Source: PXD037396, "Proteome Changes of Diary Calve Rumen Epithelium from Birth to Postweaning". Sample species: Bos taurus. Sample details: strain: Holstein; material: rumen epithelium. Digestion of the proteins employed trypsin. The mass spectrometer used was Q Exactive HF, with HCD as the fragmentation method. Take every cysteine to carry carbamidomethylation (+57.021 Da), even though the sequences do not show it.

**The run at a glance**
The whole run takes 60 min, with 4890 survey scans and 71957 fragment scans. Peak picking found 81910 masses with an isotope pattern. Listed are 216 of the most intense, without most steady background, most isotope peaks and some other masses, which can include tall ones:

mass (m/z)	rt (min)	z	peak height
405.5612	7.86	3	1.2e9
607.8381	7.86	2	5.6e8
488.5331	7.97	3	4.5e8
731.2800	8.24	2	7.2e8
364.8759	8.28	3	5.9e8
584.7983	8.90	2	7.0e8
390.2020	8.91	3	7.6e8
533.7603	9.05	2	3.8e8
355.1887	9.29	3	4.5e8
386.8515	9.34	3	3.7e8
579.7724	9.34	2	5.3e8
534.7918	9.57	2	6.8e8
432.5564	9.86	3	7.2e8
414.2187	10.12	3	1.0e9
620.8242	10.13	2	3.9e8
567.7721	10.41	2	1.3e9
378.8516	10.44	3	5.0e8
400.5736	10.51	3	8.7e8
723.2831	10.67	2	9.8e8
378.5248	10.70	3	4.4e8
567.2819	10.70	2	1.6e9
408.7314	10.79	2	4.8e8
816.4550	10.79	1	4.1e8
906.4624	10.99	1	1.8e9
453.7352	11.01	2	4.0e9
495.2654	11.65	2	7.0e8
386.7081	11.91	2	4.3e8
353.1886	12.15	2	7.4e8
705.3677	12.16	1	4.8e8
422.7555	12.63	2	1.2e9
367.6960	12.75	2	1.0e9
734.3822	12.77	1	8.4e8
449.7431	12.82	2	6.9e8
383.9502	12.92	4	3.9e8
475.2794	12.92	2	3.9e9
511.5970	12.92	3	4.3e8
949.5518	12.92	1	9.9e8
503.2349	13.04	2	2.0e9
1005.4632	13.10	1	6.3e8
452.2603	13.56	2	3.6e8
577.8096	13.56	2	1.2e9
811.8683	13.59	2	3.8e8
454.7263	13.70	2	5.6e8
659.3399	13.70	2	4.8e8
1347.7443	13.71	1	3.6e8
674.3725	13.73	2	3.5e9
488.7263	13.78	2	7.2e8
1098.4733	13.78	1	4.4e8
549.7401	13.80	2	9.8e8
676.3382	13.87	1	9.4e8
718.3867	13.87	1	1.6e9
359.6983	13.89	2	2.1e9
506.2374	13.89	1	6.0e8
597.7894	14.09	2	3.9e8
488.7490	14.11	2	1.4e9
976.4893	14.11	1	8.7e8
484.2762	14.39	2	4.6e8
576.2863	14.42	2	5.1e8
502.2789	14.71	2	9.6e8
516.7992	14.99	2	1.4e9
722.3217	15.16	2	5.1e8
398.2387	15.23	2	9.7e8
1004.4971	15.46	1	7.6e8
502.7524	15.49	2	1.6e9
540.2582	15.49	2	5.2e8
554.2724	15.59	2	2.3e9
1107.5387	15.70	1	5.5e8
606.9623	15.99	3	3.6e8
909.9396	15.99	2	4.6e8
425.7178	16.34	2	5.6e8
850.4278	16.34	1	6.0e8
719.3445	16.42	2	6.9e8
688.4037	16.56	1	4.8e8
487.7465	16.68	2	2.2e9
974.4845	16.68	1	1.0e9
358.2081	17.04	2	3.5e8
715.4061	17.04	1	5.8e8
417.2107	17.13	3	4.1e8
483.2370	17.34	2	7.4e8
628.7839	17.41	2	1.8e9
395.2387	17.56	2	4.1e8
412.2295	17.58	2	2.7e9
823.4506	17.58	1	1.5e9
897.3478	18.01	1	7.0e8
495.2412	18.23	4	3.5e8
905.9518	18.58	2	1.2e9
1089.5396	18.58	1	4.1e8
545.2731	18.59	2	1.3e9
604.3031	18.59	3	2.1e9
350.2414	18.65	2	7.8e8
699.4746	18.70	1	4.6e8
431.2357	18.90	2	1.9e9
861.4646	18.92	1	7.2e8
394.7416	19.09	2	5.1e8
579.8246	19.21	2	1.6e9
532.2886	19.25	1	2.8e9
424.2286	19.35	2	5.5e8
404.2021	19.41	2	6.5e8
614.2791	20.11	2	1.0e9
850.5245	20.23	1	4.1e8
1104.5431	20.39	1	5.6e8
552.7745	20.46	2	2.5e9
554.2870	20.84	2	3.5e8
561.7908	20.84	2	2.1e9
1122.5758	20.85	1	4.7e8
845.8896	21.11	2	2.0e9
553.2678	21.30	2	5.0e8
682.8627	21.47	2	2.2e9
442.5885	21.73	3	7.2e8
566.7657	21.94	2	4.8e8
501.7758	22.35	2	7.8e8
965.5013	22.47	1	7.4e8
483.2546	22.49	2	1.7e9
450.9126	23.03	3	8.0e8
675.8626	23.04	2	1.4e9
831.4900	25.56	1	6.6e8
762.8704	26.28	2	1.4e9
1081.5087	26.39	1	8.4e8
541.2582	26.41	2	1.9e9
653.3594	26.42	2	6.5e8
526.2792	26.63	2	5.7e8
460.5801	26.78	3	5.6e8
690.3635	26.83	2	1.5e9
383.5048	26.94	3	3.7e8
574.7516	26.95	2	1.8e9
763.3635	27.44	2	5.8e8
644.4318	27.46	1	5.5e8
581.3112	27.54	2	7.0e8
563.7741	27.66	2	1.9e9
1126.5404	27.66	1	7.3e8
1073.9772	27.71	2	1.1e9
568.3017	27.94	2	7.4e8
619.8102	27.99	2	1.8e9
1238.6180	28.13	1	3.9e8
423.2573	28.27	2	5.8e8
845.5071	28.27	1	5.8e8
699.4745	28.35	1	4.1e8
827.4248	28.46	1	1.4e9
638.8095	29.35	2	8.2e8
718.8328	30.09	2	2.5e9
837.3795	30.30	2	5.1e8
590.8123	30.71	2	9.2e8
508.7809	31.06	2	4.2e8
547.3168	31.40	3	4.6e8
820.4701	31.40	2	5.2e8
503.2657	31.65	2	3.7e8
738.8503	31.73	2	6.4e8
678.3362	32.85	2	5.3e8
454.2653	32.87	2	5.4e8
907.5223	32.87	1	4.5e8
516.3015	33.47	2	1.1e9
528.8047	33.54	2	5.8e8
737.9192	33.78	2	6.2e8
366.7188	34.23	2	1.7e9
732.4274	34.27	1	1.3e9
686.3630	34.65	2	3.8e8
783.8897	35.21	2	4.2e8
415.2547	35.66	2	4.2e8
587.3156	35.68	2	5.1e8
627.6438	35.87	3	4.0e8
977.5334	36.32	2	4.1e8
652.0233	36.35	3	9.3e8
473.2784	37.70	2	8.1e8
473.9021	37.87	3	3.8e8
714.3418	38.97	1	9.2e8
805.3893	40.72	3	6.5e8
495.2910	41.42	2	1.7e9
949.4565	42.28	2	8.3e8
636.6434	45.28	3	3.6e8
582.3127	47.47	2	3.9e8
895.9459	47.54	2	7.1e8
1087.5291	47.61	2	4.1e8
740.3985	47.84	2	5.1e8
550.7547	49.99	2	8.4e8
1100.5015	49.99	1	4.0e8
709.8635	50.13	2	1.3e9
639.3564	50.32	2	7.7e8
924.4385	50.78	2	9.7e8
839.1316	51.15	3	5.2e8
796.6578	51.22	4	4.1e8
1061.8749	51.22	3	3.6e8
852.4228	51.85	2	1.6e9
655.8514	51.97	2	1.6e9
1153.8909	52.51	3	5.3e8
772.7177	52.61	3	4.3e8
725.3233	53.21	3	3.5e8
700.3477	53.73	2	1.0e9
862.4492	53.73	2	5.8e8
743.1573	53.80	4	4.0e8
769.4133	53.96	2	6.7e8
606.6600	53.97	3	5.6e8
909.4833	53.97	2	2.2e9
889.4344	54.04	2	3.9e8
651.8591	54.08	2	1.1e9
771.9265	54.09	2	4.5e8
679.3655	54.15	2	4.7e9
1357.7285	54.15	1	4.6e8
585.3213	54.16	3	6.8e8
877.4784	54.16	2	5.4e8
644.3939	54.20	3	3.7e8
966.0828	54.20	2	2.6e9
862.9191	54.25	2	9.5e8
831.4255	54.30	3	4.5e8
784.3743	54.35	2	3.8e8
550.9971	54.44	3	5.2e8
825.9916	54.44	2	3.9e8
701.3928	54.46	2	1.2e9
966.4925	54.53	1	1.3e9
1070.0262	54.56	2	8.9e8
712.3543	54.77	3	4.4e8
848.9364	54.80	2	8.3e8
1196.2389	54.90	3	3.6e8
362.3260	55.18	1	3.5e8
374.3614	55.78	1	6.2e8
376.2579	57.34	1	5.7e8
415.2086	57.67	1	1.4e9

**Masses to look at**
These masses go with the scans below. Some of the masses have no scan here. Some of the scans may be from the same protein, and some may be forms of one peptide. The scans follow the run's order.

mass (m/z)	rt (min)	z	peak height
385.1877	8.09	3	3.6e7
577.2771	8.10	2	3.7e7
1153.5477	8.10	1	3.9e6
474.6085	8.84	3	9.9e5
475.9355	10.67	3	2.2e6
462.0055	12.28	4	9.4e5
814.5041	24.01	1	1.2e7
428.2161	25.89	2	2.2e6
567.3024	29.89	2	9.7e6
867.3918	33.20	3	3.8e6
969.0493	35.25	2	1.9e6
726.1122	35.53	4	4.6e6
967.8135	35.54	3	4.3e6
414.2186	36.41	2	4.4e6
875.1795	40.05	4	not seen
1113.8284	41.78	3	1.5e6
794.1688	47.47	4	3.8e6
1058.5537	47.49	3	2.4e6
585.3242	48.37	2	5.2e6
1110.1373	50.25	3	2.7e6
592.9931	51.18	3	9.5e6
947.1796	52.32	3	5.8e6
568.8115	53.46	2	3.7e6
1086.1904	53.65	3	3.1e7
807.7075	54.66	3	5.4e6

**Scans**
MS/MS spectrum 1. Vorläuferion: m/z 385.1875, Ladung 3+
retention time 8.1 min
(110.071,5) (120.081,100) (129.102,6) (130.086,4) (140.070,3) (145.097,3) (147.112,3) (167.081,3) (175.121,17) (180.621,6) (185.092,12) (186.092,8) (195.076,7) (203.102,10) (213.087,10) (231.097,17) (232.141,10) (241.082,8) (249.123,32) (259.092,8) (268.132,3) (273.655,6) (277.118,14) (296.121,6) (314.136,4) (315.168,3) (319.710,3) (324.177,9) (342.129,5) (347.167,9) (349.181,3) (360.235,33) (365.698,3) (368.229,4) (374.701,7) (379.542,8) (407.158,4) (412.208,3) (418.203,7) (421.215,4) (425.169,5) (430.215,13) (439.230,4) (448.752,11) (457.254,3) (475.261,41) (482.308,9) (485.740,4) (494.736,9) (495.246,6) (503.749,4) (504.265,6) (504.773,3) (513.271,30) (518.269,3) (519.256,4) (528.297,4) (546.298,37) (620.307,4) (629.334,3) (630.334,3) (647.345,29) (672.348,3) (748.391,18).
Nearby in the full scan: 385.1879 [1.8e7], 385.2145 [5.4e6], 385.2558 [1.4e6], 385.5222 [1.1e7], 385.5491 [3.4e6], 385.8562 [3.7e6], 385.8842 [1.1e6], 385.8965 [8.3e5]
Putative peptide: FEETTADGRK - firm, 99%
From: Fatty acid-binding protein 5 (FABP5, P55052)
Explained peaks:
147.112: y1
360.235: y3
180.621: y3++
475.261: y4
546.298: y5
273.655: y5++
647.345: y6
324.177: y6++
748.391: y7
374.701: y7++
277.118: b2
129.102: y1-H2O
130.086: y1-NH3
457.254: y4-H2O
629.334: y6-H2O
315.168: y6-H2O++
365.698: y7-H2O++
430.215: y8-H2O++
494.736: y9-H2O++
249.123: a2
185.092: internal-TT-H2O
203.102: internal-TT
213.087: internal-ET-H2O
231.097: internal-ET
241.082: internal-EE-H2O
259.092: internal-EE
120.081: immonium F

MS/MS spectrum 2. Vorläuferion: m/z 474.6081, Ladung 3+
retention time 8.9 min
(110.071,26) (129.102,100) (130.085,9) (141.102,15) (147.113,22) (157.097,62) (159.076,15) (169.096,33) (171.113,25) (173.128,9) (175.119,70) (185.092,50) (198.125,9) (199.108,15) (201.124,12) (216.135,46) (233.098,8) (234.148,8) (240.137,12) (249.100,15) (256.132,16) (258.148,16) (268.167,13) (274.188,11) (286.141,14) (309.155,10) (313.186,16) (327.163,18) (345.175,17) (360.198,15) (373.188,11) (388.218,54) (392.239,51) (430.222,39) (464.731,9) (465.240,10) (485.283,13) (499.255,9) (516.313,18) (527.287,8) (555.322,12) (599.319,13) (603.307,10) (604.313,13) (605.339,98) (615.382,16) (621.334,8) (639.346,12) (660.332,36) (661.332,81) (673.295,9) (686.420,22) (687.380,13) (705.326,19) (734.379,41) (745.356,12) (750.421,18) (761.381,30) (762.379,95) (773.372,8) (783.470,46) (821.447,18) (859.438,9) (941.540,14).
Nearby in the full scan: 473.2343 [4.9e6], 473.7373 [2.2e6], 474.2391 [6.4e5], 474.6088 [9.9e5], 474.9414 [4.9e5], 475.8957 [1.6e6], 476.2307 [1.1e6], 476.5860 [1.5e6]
Putative peptide: PSKPASAPAVKPGSK - firm, 99%
From: Microtubule-associated protein 4 (MAP4, P36225)
Explained peaks:
147.113: y1
234.148: y2
388.218: y4
516.313: y5
615.382: y6
686.420: y7
783.470: y8
392.239: y8++
941.540: y10
555.322: y12++
185.092: b2
313.186: b3
157.097: b3++
639.346: b7
129.102: y1-H2O
130.085: y1-NH3
216.135: y2-H2O
621.334: b7-H2O
268.167: internal-PAV
327.163: internal-PASA

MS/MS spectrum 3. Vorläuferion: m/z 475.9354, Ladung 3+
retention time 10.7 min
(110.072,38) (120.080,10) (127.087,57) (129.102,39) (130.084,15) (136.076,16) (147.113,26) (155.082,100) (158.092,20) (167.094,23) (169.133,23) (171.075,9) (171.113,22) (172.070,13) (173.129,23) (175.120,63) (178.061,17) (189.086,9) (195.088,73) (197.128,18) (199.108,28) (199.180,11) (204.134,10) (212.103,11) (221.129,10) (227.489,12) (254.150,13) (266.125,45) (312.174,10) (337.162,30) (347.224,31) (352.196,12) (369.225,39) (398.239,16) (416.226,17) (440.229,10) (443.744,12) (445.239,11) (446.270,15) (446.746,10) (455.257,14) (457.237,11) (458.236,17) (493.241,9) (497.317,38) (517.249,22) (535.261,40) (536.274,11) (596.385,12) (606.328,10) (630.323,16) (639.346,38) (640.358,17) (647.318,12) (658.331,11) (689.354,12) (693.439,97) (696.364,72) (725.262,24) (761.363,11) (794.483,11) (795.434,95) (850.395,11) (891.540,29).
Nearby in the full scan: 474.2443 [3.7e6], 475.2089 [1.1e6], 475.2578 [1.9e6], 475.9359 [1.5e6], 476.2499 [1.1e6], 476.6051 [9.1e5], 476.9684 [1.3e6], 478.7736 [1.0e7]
Putative peptide: GHAAPTPTPVKPPR - firm, 99%
From: Caveolae-associated protein 3 (CAVIN3, A4FV37)
Explained peaks:
175.120: y1
369.225: y3
497.317: y4
596.385: y5
693.439: y6
347.224: y6++
794.483: y7
891.540: y8
446.270: y8++
195.088: b2
266.125: b3
337.162: b4
535.261: b6
158.092: y1-NH3
352.196: y3-NH3
517.249: b6-H2O
167.094: a2
110.072: immonium H
Likely interfering peptide: GPVGPSGPPGK, 2+, precursor 475.26. Ions: y1 147.113, b2 155.082, y2 204.134, b3 254.150, y4 398.239, y7 639.346, y8 696.364, y9 795.434

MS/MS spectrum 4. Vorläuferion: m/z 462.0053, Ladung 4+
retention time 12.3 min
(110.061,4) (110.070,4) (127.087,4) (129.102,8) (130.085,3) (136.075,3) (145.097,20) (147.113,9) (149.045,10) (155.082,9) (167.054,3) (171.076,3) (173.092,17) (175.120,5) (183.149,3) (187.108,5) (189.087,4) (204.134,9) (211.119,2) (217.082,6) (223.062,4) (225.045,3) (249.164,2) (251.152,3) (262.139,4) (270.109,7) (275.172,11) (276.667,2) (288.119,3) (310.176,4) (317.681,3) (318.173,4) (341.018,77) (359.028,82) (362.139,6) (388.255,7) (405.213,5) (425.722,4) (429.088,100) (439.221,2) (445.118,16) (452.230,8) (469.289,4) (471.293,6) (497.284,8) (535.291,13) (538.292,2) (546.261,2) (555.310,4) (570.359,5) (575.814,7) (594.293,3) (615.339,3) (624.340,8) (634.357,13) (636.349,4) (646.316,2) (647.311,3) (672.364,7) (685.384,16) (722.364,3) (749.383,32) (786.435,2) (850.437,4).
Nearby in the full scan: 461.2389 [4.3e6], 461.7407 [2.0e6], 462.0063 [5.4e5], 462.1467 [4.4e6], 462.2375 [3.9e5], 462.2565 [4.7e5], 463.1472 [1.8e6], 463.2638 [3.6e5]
Putative peptide: ARPTATPPRPSGTPPVDK - good, 90%
From: Microtubule-associated protein 4 (MAP4, P36225)
Explained peaks:
147.113: y1
262.139: y2
555.310: y5
575.814: y11++
624.340: y12++
497.284: b5
129.102: y1-H2O
130.085: y1-NH3
538.292: y5-NH3
615.339: y12-H2O++
211.119: b2-NH3
469.289: a5

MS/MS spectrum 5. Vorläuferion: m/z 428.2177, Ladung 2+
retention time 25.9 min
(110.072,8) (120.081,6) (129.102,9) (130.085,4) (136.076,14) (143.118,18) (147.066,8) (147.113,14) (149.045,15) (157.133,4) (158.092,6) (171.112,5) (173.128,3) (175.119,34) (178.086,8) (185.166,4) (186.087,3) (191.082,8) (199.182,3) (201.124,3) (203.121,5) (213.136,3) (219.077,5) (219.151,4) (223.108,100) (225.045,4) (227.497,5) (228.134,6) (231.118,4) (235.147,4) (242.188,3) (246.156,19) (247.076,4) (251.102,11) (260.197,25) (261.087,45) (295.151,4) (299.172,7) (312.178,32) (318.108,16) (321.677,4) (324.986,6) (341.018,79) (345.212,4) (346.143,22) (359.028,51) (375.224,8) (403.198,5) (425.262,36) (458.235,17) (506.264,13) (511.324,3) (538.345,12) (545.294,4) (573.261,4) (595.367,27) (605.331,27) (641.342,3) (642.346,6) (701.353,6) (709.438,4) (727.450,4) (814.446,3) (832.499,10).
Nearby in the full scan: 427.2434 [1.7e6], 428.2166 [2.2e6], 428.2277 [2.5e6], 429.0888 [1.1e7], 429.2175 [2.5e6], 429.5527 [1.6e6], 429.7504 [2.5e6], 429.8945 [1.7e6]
Putative peptide: SYVMDIK - firm, 99%
From: Protein disulfide-isomerase A4 (PDIA4, Q29RV1)
Explained peaks:
147.113: y1
260.197: y2
375.224: y3
506.264: y4
605.331: y5
251.102: b2
129.102: y1-H2O
130.085: y1-NH3
242.188: y2-H2O
223.108: a2
346.143: internal-VMD
136.076: immonium Y

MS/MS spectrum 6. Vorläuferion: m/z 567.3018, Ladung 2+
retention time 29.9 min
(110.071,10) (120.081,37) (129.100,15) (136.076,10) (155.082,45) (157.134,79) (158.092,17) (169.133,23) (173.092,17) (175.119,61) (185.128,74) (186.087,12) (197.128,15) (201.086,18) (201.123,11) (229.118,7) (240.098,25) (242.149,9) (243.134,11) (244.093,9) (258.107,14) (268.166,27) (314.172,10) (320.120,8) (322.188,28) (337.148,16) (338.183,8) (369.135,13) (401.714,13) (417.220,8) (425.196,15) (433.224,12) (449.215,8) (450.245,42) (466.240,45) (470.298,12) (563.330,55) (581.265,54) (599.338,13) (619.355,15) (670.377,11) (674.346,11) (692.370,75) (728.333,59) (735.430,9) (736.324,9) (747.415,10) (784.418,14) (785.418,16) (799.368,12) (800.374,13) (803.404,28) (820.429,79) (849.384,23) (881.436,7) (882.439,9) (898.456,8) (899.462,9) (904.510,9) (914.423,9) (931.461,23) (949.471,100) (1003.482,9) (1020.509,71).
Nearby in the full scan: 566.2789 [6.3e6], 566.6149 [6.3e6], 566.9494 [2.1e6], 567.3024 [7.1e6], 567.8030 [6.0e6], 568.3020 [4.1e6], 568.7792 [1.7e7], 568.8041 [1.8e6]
Putative peptide: LAEQELQFR - firm, 99%
From: MICOS complex subunit MIC60 (IMMT, F1MXX0)
Explained peaks:
175.119: y1
322.188: y2
450.245: y3
563.330: y4
692.370: y5
820.429: y6
949.471: y7
1020.509: y8
185.128: b2
314.172: b3
158.092: y1-NH3
803.404: y6-NH3
401.714: y6-H2O++
931.461: y7-H2O
1003.482: y8-NH3
157.134: a2
173.092: internal-AE-CO
201.086: internal-AE
240.098: internal-EQ-H2O
242.149: internal-LQ
243.134: internal-EL
258.107: internal-EQ
120.081: immonium F

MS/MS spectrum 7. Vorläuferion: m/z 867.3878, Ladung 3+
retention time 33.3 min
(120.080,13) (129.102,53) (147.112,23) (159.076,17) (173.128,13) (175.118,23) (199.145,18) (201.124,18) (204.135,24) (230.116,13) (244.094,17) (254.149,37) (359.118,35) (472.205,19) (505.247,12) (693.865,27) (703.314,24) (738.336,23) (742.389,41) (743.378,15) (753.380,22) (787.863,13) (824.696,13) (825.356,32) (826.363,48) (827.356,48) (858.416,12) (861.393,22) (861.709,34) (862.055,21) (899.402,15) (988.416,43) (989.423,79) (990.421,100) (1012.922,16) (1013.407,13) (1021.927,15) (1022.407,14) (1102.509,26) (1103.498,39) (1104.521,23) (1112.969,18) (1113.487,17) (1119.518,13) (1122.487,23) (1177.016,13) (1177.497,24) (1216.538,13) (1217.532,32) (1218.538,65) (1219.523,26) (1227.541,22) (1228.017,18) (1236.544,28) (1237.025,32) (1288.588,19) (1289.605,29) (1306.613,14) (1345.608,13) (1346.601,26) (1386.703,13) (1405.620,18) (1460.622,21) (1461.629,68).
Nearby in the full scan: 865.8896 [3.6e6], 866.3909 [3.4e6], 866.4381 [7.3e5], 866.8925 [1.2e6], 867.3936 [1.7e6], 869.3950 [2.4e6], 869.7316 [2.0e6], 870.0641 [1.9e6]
Putative peptide: not identified

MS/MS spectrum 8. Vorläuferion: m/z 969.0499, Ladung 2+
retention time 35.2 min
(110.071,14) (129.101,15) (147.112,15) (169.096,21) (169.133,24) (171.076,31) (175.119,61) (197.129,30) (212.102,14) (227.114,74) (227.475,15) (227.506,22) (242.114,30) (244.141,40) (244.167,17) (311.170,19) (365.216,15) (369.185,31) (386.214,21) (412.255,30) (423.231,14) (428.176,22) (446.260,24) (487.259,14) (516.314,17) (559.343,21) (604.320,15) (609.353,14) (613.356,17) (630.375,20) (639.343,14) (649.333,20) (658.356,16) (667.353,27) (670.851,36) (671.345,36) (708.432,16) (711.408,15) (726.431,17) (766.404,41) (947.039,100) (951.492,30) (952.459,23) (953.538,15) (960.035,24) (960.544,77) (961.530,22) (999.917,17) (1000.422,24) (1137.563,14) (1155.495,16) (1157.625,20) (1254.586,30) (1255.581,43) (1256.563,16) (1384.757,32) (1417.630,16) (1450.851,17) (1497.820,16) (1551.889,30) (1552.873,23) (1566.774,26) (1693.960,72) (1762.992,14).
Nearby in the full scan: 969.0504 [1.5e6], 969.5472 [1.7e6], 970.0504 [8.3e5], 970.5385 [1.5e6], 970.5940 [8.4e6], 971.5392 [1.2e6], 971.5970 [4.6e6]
Putative peptide: SRPVINIQQTITVTPNR - good, 90%
From: Integrin alpha-6 (ITGA6, A0AAA9SAT9)
Explained peaks:
175.119: y1
386.214: y3
487.259: y4
1157.625: y10
1384.757: y12
1497.820: y13
1693.960: y15
244.141: b2
1450.851: b13
1551.889: b14
1762.992: b16
369.185: y3-NH3
227.114: b2-NH3
423.231: b4-NH3
446.260: b8-NH3++
960.035: precursor-H2O++
960.544: precursor-NH3++

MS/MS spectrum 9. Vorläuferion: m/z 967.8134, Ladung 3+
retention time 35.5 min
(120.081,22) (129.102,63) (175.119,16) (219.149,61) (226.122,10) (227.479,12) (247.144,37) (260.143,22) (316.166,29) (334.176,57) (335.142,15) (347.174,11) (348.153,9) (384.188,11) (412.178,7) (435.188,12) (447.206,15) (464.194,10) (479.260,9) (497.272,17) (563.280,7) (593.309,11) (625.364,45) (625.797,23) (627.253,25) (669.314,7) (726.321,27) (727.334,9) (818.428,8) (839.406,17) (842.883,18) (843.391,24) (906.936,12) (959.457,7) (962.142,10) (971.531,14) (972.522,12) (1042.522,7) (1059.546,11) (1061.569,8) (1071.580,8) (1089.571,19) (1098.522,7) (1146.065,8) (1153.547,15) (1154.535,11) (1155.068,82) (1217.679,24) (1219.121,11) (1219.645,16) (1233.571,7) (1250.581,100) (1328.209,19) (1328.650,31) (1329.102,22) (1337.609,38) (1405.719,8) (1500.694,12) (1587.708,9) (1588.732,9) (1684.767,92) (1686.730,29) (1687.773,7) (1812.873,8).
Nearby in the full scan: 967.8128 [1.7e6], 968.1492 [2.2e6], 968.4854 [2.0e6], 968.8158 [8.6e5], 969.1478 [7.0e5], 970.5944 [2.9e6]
Putative peptide: FVSMKPQGTLKPSYSPGEQIVYECR - firm, 99%
From: Membrane cofactor protein (CD46, F1N4W4)
Explained peaks:
175.119: y1
464.194: y3
627.253: y4
726.321: y5
839.406: y6
1153.547: y9
1250.581: y10
625.797: y10++
1337.609: y11
669.314: y11++
1500.694: y12
1587.708: y13
1684.767: y14
842.883: y14++
1812.873: y15
906.936: y15++
1042.522: y18++
1155.068: y20++
1219.121: y21++
247.144: b2
334.176: b3
593.309: b5
818.428: b7
1089.571: b10
1217.679: b11
1219.645: b22++
1233.571: y10-NH3
1146.065: y20-H2O++
316.166: b3-H2O
447.206: b4-H2O
959.457: b9-NH3
1071.580: b10-H2O
219.149: a2
962.142: precursor-NH3+++
260.143: internal-MK
347.174: internal-SMK
384.188: internal-PQGT
435.188: internal-PSYS
497.272: internal-PQGTL
625.364: internal-PQGTLK
120.081: immonium F
843.391: y14++ isotope

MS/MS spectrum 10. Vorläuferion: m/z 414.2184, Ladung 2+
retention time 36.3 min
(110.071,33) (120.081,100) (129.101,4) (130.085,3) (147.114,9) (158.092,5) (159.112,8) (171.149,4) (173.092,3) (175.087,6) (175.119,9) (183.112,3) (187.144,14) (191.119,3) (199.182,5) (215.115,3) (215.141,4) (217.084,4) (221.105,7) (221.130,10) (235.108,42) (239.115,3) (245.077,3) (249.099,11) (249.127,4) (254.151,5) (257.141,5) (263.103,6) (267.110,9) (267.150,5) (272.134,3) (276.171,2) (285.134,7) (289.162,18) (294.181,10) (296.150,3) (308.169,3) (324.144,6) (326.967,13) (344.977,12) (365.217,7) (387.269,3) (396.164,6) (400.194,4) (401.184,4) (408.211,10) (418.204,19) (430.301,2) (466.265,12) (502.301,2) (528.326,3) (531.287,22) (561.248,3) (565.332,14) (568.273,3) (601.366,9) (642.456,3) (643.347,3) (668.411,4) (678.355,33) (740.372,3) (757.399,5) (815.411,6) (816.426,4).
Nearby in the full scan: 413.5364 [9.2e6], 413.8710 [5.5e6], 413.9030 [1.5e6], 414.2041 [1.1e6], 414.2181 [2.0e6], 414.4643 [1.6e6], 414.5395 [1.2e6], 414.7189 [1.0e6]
Putative peptide: DFVTAFK - firm, 99%
From: Protein disulfide-isomerase A4 (PDIA4, Q29RV1)
Explained peaks:
147.114: y1
294.181: y2
365.217: y3
466.265: y4
565.332: y5
263.103: b2
129.101: y1-H2O
130.085: y1-NH3
276.171: y2-H2O
235.108: a2
120.081: immonium F

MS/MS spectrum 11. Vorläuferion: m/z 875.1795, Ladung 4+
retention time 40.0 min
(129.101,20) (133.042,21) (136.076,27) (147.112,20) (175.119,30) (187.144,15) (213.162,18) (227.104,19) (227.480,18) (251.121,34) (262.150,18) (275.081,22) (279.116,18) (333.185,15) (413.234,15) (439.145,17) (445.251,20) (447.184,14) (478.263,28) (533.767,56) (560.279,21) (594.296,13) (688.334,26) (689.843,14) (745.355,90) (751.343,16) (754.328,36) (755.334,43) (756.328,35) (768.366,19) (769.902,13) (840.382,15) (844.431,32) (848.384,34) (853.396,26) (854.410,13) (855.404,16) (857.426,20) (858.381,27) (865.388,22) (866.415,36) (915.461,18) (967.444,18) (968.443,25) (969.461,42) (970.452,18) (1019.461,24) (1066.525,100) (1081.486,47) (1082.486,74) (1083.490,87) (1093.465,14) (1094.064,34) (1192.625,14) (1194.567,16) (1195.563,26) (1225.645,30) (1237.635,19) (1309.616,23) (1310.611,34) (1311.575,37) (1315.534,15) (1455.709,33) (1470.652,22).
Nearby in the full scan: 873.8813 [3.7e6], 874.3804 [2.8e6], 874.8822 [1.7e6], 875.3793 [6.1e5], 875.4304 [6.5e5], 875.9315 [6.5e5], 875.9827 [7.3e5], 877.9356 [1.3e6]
Putative peptide: KCFSIDNPGYEPEVVAVHPGGETVAVGGADGNVR - good, 90%
From: WD repeat-containing protein 1 (WDR1, Q2KJH4)
Explained peaks:
175.119: y1
445.251: y4
560.279: y5
688.334: y7
745.355: y8
844.431: y9
915.461: y10
1455.709: y16
1094.064: y23++
751.343: b6
865.388: b7
1019.461: b9
1311.575: b11
447.184: internal-PGYE
133.042: immonium C(cam)
136.076: immonium Y

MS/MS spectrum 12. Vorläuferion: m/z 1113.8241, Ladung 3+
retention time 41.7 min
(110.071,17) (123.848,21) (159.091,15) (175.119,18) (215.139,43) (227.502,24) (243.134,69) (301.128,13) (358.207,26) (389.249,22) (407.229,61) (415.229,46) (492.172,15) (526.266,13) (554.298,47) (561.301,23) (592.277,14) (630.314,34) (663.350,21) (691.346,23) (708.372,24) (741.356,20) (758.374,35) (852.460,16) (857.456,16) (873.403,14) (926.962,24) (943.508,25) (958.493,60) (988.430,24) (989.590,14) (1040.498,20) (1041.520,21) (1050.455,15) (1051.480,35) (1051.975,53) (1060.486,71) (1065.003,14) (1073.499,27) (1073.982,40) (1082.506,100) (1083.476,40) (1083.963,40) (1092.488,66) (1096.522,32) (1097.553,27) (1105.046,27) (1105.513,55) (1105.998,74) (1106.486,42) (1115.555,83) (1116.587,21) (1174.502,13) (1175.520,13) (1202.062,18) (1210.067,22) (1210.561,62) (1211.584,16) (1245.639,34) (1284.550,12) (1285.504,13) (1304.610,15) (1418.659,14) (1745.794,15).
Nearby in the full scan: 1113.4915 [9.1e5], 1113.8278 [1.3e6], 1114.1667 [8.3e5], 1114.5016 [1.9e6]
Putative peptide: IEFDN(+0.98)DADPSSESKEDQWMGVTVQSQGPGGK - tentative, 45% or IEFDNDADPSSESKEDQ(+0.98)WMGVTVQSQGPGGK - speculative, 20% or IEFDNDADPSSESKEDQWMGVTVQSQGPGGK as its M+1 isotope - speculative, 15% or anything else - speculative, 20%
From: Integrin alpha-6 (ITGA6, A0AAA9SAT9), if the peptide is right
Explained peaks (first sequence):
358.207: y4
415.229: y5
630.314: y7
758.374: y8
857.456: y9
958.493: y10
1245.639: y13
1210.067: y23++
243.134: b2
526.266: y6-NH3
741.356: y8-NH3
1097.553: y12-NH3
215.139: a2
159.091: immonium W

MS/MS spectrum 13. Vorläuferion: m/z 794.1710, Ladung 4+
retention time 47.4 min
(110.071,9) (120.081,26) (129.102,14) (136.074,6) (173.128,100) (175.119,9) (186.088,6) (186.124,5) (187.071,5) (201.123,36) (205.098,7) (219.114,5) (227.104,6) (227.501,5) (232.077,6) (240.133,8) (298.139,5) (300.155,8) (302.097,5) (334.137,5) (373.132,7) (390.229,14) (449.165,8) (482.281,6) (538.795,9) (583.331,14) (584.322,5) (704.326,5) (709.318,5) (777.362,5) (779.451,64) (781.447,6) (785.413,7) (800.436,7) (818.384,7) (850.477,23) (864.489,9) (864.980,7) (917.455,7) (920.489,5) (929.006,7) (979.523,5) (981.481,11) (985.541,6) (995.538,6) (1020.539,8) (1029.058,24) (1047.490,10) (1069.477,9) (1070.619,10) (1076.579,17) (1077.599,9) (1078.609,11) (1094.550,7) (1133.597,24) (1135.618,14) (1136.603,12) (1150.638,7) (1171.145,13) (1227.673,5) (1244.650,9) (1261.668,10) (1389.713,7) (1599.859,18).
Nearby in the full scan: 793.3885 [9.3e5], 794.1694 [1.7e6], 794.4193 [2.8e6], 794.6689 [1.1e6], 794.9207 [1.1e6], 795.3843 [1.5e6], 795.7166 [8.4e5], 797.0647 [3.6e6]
Putative peptide: SIFGEDALANVSIEKPIQQGPEAPVTGHIR - firm, 99%
From: Coatomer subunit beta (COPB1, A0JN39)
Explained peaks:
175.119: y1
482.281: y4
583.331: y5
779.451: y7
390.229: y7++
850.477: y8
979.523: y9
1076.579: y10
538.795: y10++
1133.597: y11
1261.668: y12
1389.713: y13
1599.859: y15
800.436: y15++
864.489: y16++
929.006: y17++
985.541: y18++
1029.058: y19++
1078.609: y20++
1135.618: y21++
1171.145: y22++
1227.673: y23++
201.123: b2
1244.650: y12-NH3
920.489: y17-NH3++
1020.539: y19-NH3++
173.128: a2
186.088: internal-AN
187.071: internal-GE
205.098: internal-FG
227.104: internal-PE
298.139: internal-PEA
300.155: internal-DAL
302.097: internal-GED
334.137: internal-FGE
373.132: internal-GEDA
449.165: internal-FGED
110.071: immonium H
120.081: immonium F

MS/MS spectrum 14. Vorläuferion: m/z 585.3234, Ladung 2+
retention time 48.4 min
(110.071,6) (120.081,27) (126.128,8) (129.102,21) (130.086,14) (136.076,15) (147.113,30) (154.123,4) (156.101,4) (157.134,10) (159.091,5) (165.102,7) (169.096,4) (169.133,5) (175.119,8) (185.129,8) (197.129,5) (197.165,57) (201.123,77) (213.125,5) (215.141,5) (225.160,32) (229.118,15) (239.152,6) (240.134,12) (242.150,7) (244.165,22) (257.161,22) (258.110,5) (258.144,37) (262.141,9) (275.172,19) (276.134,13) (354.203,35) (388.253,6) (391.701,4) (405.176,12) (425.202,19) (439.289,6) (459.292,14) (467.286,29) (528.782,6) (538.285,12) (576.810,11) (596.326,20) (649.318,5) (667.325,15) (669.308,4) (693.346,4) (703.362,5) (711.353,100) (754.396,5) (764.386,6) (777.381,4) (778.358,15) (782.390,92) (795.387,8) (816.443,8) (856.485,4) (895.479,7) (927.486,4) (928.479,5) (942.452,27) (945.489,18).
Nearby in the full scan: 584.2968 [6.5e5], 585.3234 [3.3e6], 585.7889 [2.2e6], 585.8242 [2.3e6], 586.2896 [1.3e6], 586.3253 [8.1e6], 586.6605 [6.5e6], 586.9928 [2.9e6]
Putative peptide: IQEPKDALQK - good, 90%
From: Epidermal growth factor receptor kinase substrate 8-like protein 3 (EPS8L3, F1N4S3)
Explained peaks:
147.113: y1
275.172: y2
388.253: y3
459.292: y4
528.782: y9++
242.150: b2
596.326: b5
711.353: b6
782.390: b7
391.701: b7++
895.479: b8
129.102: y1-H2O
130.086: y1-NH3
257.161: y2-H2O
258.144: y2-NH3
693.346: b6-H2O
764.386: b7-H2O
576.810: precursor-NH3++
Likely interfering peptide: DIFQEIYDK, 2+, precursor 585.79. Ions: b2 229.118, y3 425.202, y4 538.285, y5 667.325, y6 795.387, y7 942.452

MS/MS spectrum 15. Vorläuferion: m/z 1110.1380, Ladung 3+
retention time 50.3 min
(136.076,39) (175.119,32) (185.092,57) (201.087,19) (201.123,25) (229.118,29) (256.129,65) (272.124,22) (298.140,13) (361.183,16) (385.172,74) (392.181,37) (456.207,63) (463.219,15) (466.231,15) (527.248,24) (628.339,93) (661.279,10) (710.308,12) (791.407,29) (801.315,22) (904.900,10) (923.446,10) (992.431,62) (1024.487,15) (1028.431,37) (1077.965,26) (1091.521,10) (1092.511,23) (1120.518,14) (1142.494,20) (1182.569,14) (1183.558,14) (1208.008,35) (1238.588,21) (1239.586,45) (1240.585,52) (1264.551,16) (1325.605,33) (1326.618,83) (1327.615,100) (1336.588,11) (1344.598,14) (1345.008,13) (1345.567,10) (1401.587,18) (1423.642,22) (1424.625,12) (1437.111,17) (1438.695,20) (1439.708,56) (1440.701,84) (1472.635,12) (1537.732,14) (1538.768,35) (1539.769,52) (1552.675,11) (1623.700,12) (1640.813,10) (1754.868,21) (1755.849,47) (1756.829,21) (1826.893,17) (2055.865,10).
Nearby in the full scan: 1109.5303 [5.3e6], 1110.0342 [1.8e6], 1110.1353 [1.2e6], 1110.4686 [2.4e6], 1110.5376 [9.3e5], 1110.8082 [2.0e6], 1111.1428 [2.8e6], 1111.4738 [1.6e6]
Putative peptide: (+42.01)-AAAEAANCIMEVSCGQAESSEKPNAEDMTSK - firm, 99%
From: type I protein arginine methyltransferase (PRMT1, Q5E949)
Explained peaks:
466.231: y4
710.308: y6
992.431: y9
1120.518: y10
1336.588: y12
1423.642: y13
1552.675: y14
1623.700: y15
904.900: y17++
2055.865: y19
1028.431: y19++
1077.965: y20++
1142.494: y21++
1208.008: y22++
1264.551: y23++
1401.587: y25++
1437.111: y26++
1472.635: y27++
185.092: b2
256.129: b3
385.172: b4
456.207: b5
527.248: b6
801.315: b8
272.124: internal-AAE

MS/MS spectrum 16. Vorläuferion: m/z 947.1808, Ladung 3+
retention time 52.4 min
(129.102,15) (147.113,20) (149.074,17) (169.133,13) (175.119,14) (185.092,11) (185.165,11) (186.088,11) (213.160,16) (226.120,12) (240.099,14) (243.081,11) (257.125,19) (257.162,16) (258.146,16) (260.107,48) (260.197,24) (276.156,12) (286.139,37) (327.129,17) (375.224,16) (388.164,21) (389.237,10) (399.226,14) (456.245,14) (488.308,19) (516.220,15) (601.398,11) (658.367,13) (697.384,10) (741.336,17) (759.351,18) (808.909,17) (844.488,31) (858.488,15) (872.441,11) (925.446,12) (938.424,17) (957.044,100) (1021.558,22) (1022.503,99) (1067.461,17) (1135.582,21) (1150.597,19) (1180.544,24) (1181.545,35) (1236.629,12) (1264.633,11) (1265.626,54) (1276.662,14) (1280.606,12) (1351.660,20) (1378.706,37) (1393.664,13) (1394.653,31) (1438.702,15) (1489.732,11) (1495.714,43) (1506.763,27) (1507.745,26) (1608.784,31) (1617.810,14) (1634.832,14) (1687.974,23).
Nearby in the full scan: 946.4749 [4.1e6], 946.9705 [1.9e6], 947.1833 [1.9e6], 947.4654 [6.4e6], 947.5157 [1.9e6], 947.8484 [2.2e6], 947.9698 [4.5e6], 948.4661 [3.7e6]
Putative peptide: GESALESGPVPGAPAGGPVHAVTVVTLLEK - tentative, 60% or anything else - tentative, 40%
From: Caveolae-associated protein 3 (CAVIN3, A4FV37), if the peptide is right
Explained peaks:
147.113: y1
276.156: y2
389.237: y3
1687.974: y17
844.488: y17++
957.044: y20++
129.102: y1-H2O
258.146: y2-H2O
327.129: b4-H2O
Likely interfering peptide: MQQQLDEYQELLDIK, 2+, precursor 947.47. Ions: b2 260.107, y2 260.197, y3 375.224, b3 388.164, y4 488.308, b4 516.220, y7 858.488, y8 1021.558, y9 1150.597, y10 1265.626, y11 1378.706, y12 1506.763, y13 1634.832

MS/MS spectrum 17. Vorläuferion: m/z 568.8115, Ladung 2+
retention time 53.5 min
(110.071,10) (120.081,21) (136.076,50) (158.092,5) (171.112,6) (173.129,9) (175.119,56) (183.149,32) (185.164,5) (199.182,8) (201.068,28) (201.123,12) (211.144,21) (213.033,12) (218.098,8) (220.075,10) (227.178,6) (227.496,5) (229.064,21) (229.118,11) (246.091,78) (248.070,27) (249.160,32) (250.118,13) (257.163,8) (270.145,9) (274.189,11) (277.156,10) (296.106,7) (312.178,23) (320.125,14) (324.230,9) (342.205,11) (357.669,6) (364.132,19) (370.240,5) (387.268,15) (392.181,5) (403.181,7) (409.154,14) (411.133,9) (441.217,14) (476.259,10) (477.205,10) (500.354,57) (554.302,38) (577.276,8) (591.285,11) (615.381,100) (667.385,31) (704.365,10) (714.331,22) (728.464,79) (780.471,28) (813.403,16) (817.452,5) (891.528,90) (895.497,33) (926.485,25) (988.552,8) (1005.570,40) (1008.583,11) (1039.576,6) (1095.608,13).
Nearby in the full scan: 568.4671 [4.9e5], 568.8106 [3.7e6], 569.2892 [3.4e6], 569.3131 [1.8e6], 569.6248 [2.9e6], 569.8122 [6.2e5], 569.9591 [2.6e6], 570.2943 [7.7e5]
Putative peptide: MNYLDILVR - firm, 99%
From: Integrin alpha-6 (ITGA6, A0AAA9SAT9)
Explained peaks:
175.119: y1
274.189: y2
387.268: y3
500.354: y4
615.381: y5
728.464: y6
891.528: y7
1005.570: y8
246.091: b2
409.154: b3
158.092: y1-NH3
257.163: y2-NH3
370.240: y3-NH3
988.552: y8-NH3
229.064: b2-NH3
218.098: a2
201.123: internal-LD-CO
229.118: internal-LD
249.160: internal-YL-CO
277.156: internal-YL
392.181: internal-YLD
136.076: immonium Y

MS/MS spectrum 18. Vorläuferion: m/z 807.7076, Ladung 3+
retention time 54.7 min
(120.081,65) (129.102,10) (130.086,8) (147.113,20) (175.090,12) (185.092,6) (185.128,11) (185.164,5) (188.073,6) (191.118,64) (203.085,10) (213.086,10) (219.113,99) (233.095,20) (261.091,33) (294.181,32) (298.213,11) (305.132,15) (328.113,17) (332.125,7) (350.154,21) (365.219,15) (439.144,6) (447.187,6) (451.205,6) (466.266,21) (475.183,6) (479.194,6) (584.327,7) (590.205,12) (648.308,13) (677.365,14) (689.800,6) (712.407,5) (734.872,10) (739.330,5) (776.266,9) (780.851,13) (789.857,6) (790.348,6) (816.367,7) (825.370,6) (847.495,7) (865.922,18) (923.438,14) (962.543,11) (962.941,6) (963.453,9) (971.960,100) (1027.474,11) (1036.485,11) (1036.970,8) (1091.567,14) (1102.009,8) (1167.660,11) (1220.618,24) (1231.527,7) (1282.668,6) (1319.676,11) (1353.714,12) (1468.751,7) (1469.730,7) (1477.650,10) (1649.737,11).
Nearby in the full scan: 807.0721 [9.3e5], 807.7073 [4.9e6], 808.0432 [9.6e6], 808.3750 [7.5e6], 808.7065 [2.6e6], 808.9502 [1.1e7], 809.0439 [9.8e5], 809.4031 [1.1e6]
Against scan 10, this peptide measures about 1593.68 Da heavier. The peaks in common include scan 10's y1, y2, y3 and y4.
Putative peptide: FAMEPDDFDADALRDFVTAFK - firm, 99%
From: Protein disulfide-isomerase A4 (PDIA4, Q29RV1)
Explained peaks:
147.113: y1
294.181: y2
365.219: y3
466.266: y4
712.407: y6
1167.660: y10
584.327: y10++
1282.668: y11
1353.714: y12
677.365: y12++
1468.751: y13
734.872: y13++
865.922: y15++
923.438: y16++
971.960: y17++
1036.485: y18++
1102.009: y19++
219.113: b2
350.154: b3
479.194: b4
129.102: y1-H2O
130.086: y1-NH3
963.453: y17-NH3++
1027.474: y18-H2O++
191.118: a2
451.205: a4
175.090: internal-AM-CO
185.092: internal-PD-CO
185.128: internal-AL
203.085: internal-AM
213.086: internal-PD
233.095: internal-ME-CO
261.091: internal-ME
328.113: internal-PDD
332.125: internal-AME
475.183: internal-PDDF
590.205: internal-PDDFD
120.081: immonium F

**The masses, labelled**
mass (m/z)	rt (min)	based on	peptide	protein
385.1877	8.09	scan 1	FEETTADGRK	FABP5
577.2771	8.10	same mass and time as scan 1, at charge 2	FEETTADGRK	FABP5
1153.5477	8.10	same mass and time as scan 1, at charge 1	FEETTADGRK	FABP5
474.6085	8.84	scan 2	PSKPASAPAVKPGSK	MAP4
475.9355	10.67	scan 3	GHAAPTPTPVKPPR	CAVIN3
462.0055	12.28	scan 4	ARPTATPPRPSGTPPVDK	MAP4
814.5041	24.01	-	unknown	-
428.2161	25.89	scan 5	SYVMDIK	PDIA4
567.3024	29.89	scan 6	LAEQELQFR	IMMT
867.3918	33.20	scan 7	unknown	-
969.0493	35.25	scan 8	SRPVINIQQTITVTPNR	ITGA6
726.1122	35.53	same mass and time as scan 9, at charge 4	FVSMKPQGTLKPSYSPGEQIVYECR	CD46
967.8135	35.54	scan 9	FVSMKPQGTLKPSYSPGEQIVYECR	CD46
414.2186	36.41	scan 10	DFVTAFK	PDIA4
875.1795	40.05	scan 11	KCFSIDNPGYEPEVVAVHPGGETVAVGGADGNVR	WDR1
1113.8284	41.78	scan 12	IEFDN(+0.98)DADPSSESKEDQWMGVTVQSQGPGGK (only a guess)	ITGA6, if the peptide is right
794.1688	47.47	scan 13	SIFGEDALANVSIEKPIQQGPEAPVTGHIR	COPB1
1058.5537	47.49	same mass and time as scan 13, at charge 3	SIFGEDALANVSIEKPIQQGPEAPVTGHIR	COPB1
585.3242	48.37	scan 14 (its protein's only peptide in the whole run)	IQEPKDALQK	EPS8L3 (rests on one peptide)
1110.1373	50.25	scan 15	(+42.01)-AAAEAANCIMEVSCGQAESSEKPNAEDMTSK	PRMT1
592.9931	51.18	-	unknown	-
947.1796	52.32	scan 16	GESALESGPVPGAPAGGPVHAVTVVTLLEK (uncertain)	CAVIN3, if the peptide is right
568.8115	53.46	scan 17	MNYLDILVR	ITGA6
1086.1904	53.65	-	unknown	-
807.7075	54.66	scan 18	FAMEPDDFDADALRDFVTAFK	PDIA4

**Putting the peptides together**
- Scans 2 and 4: 2 peptides of Microtubule-associated protein 4 (MAP4, P36225). These scans cover residues 735-749 and 835-852 of its 1072 residues.
- Scans 5, 10 and 18: 3 peptides of Protein disulfide-isomerase A4 (PDIA4, Q29RV1). These scans cover residues 370-376 and 484-504 of its 643 residues.
- Scans 8 and 17: 2 peptides of Integrin alpha-6 (ITGA6, A0AAA9SAT9). These scans cover residues 464-480 and 968-976 of its 1073 residues. Scan 12 may belong here too.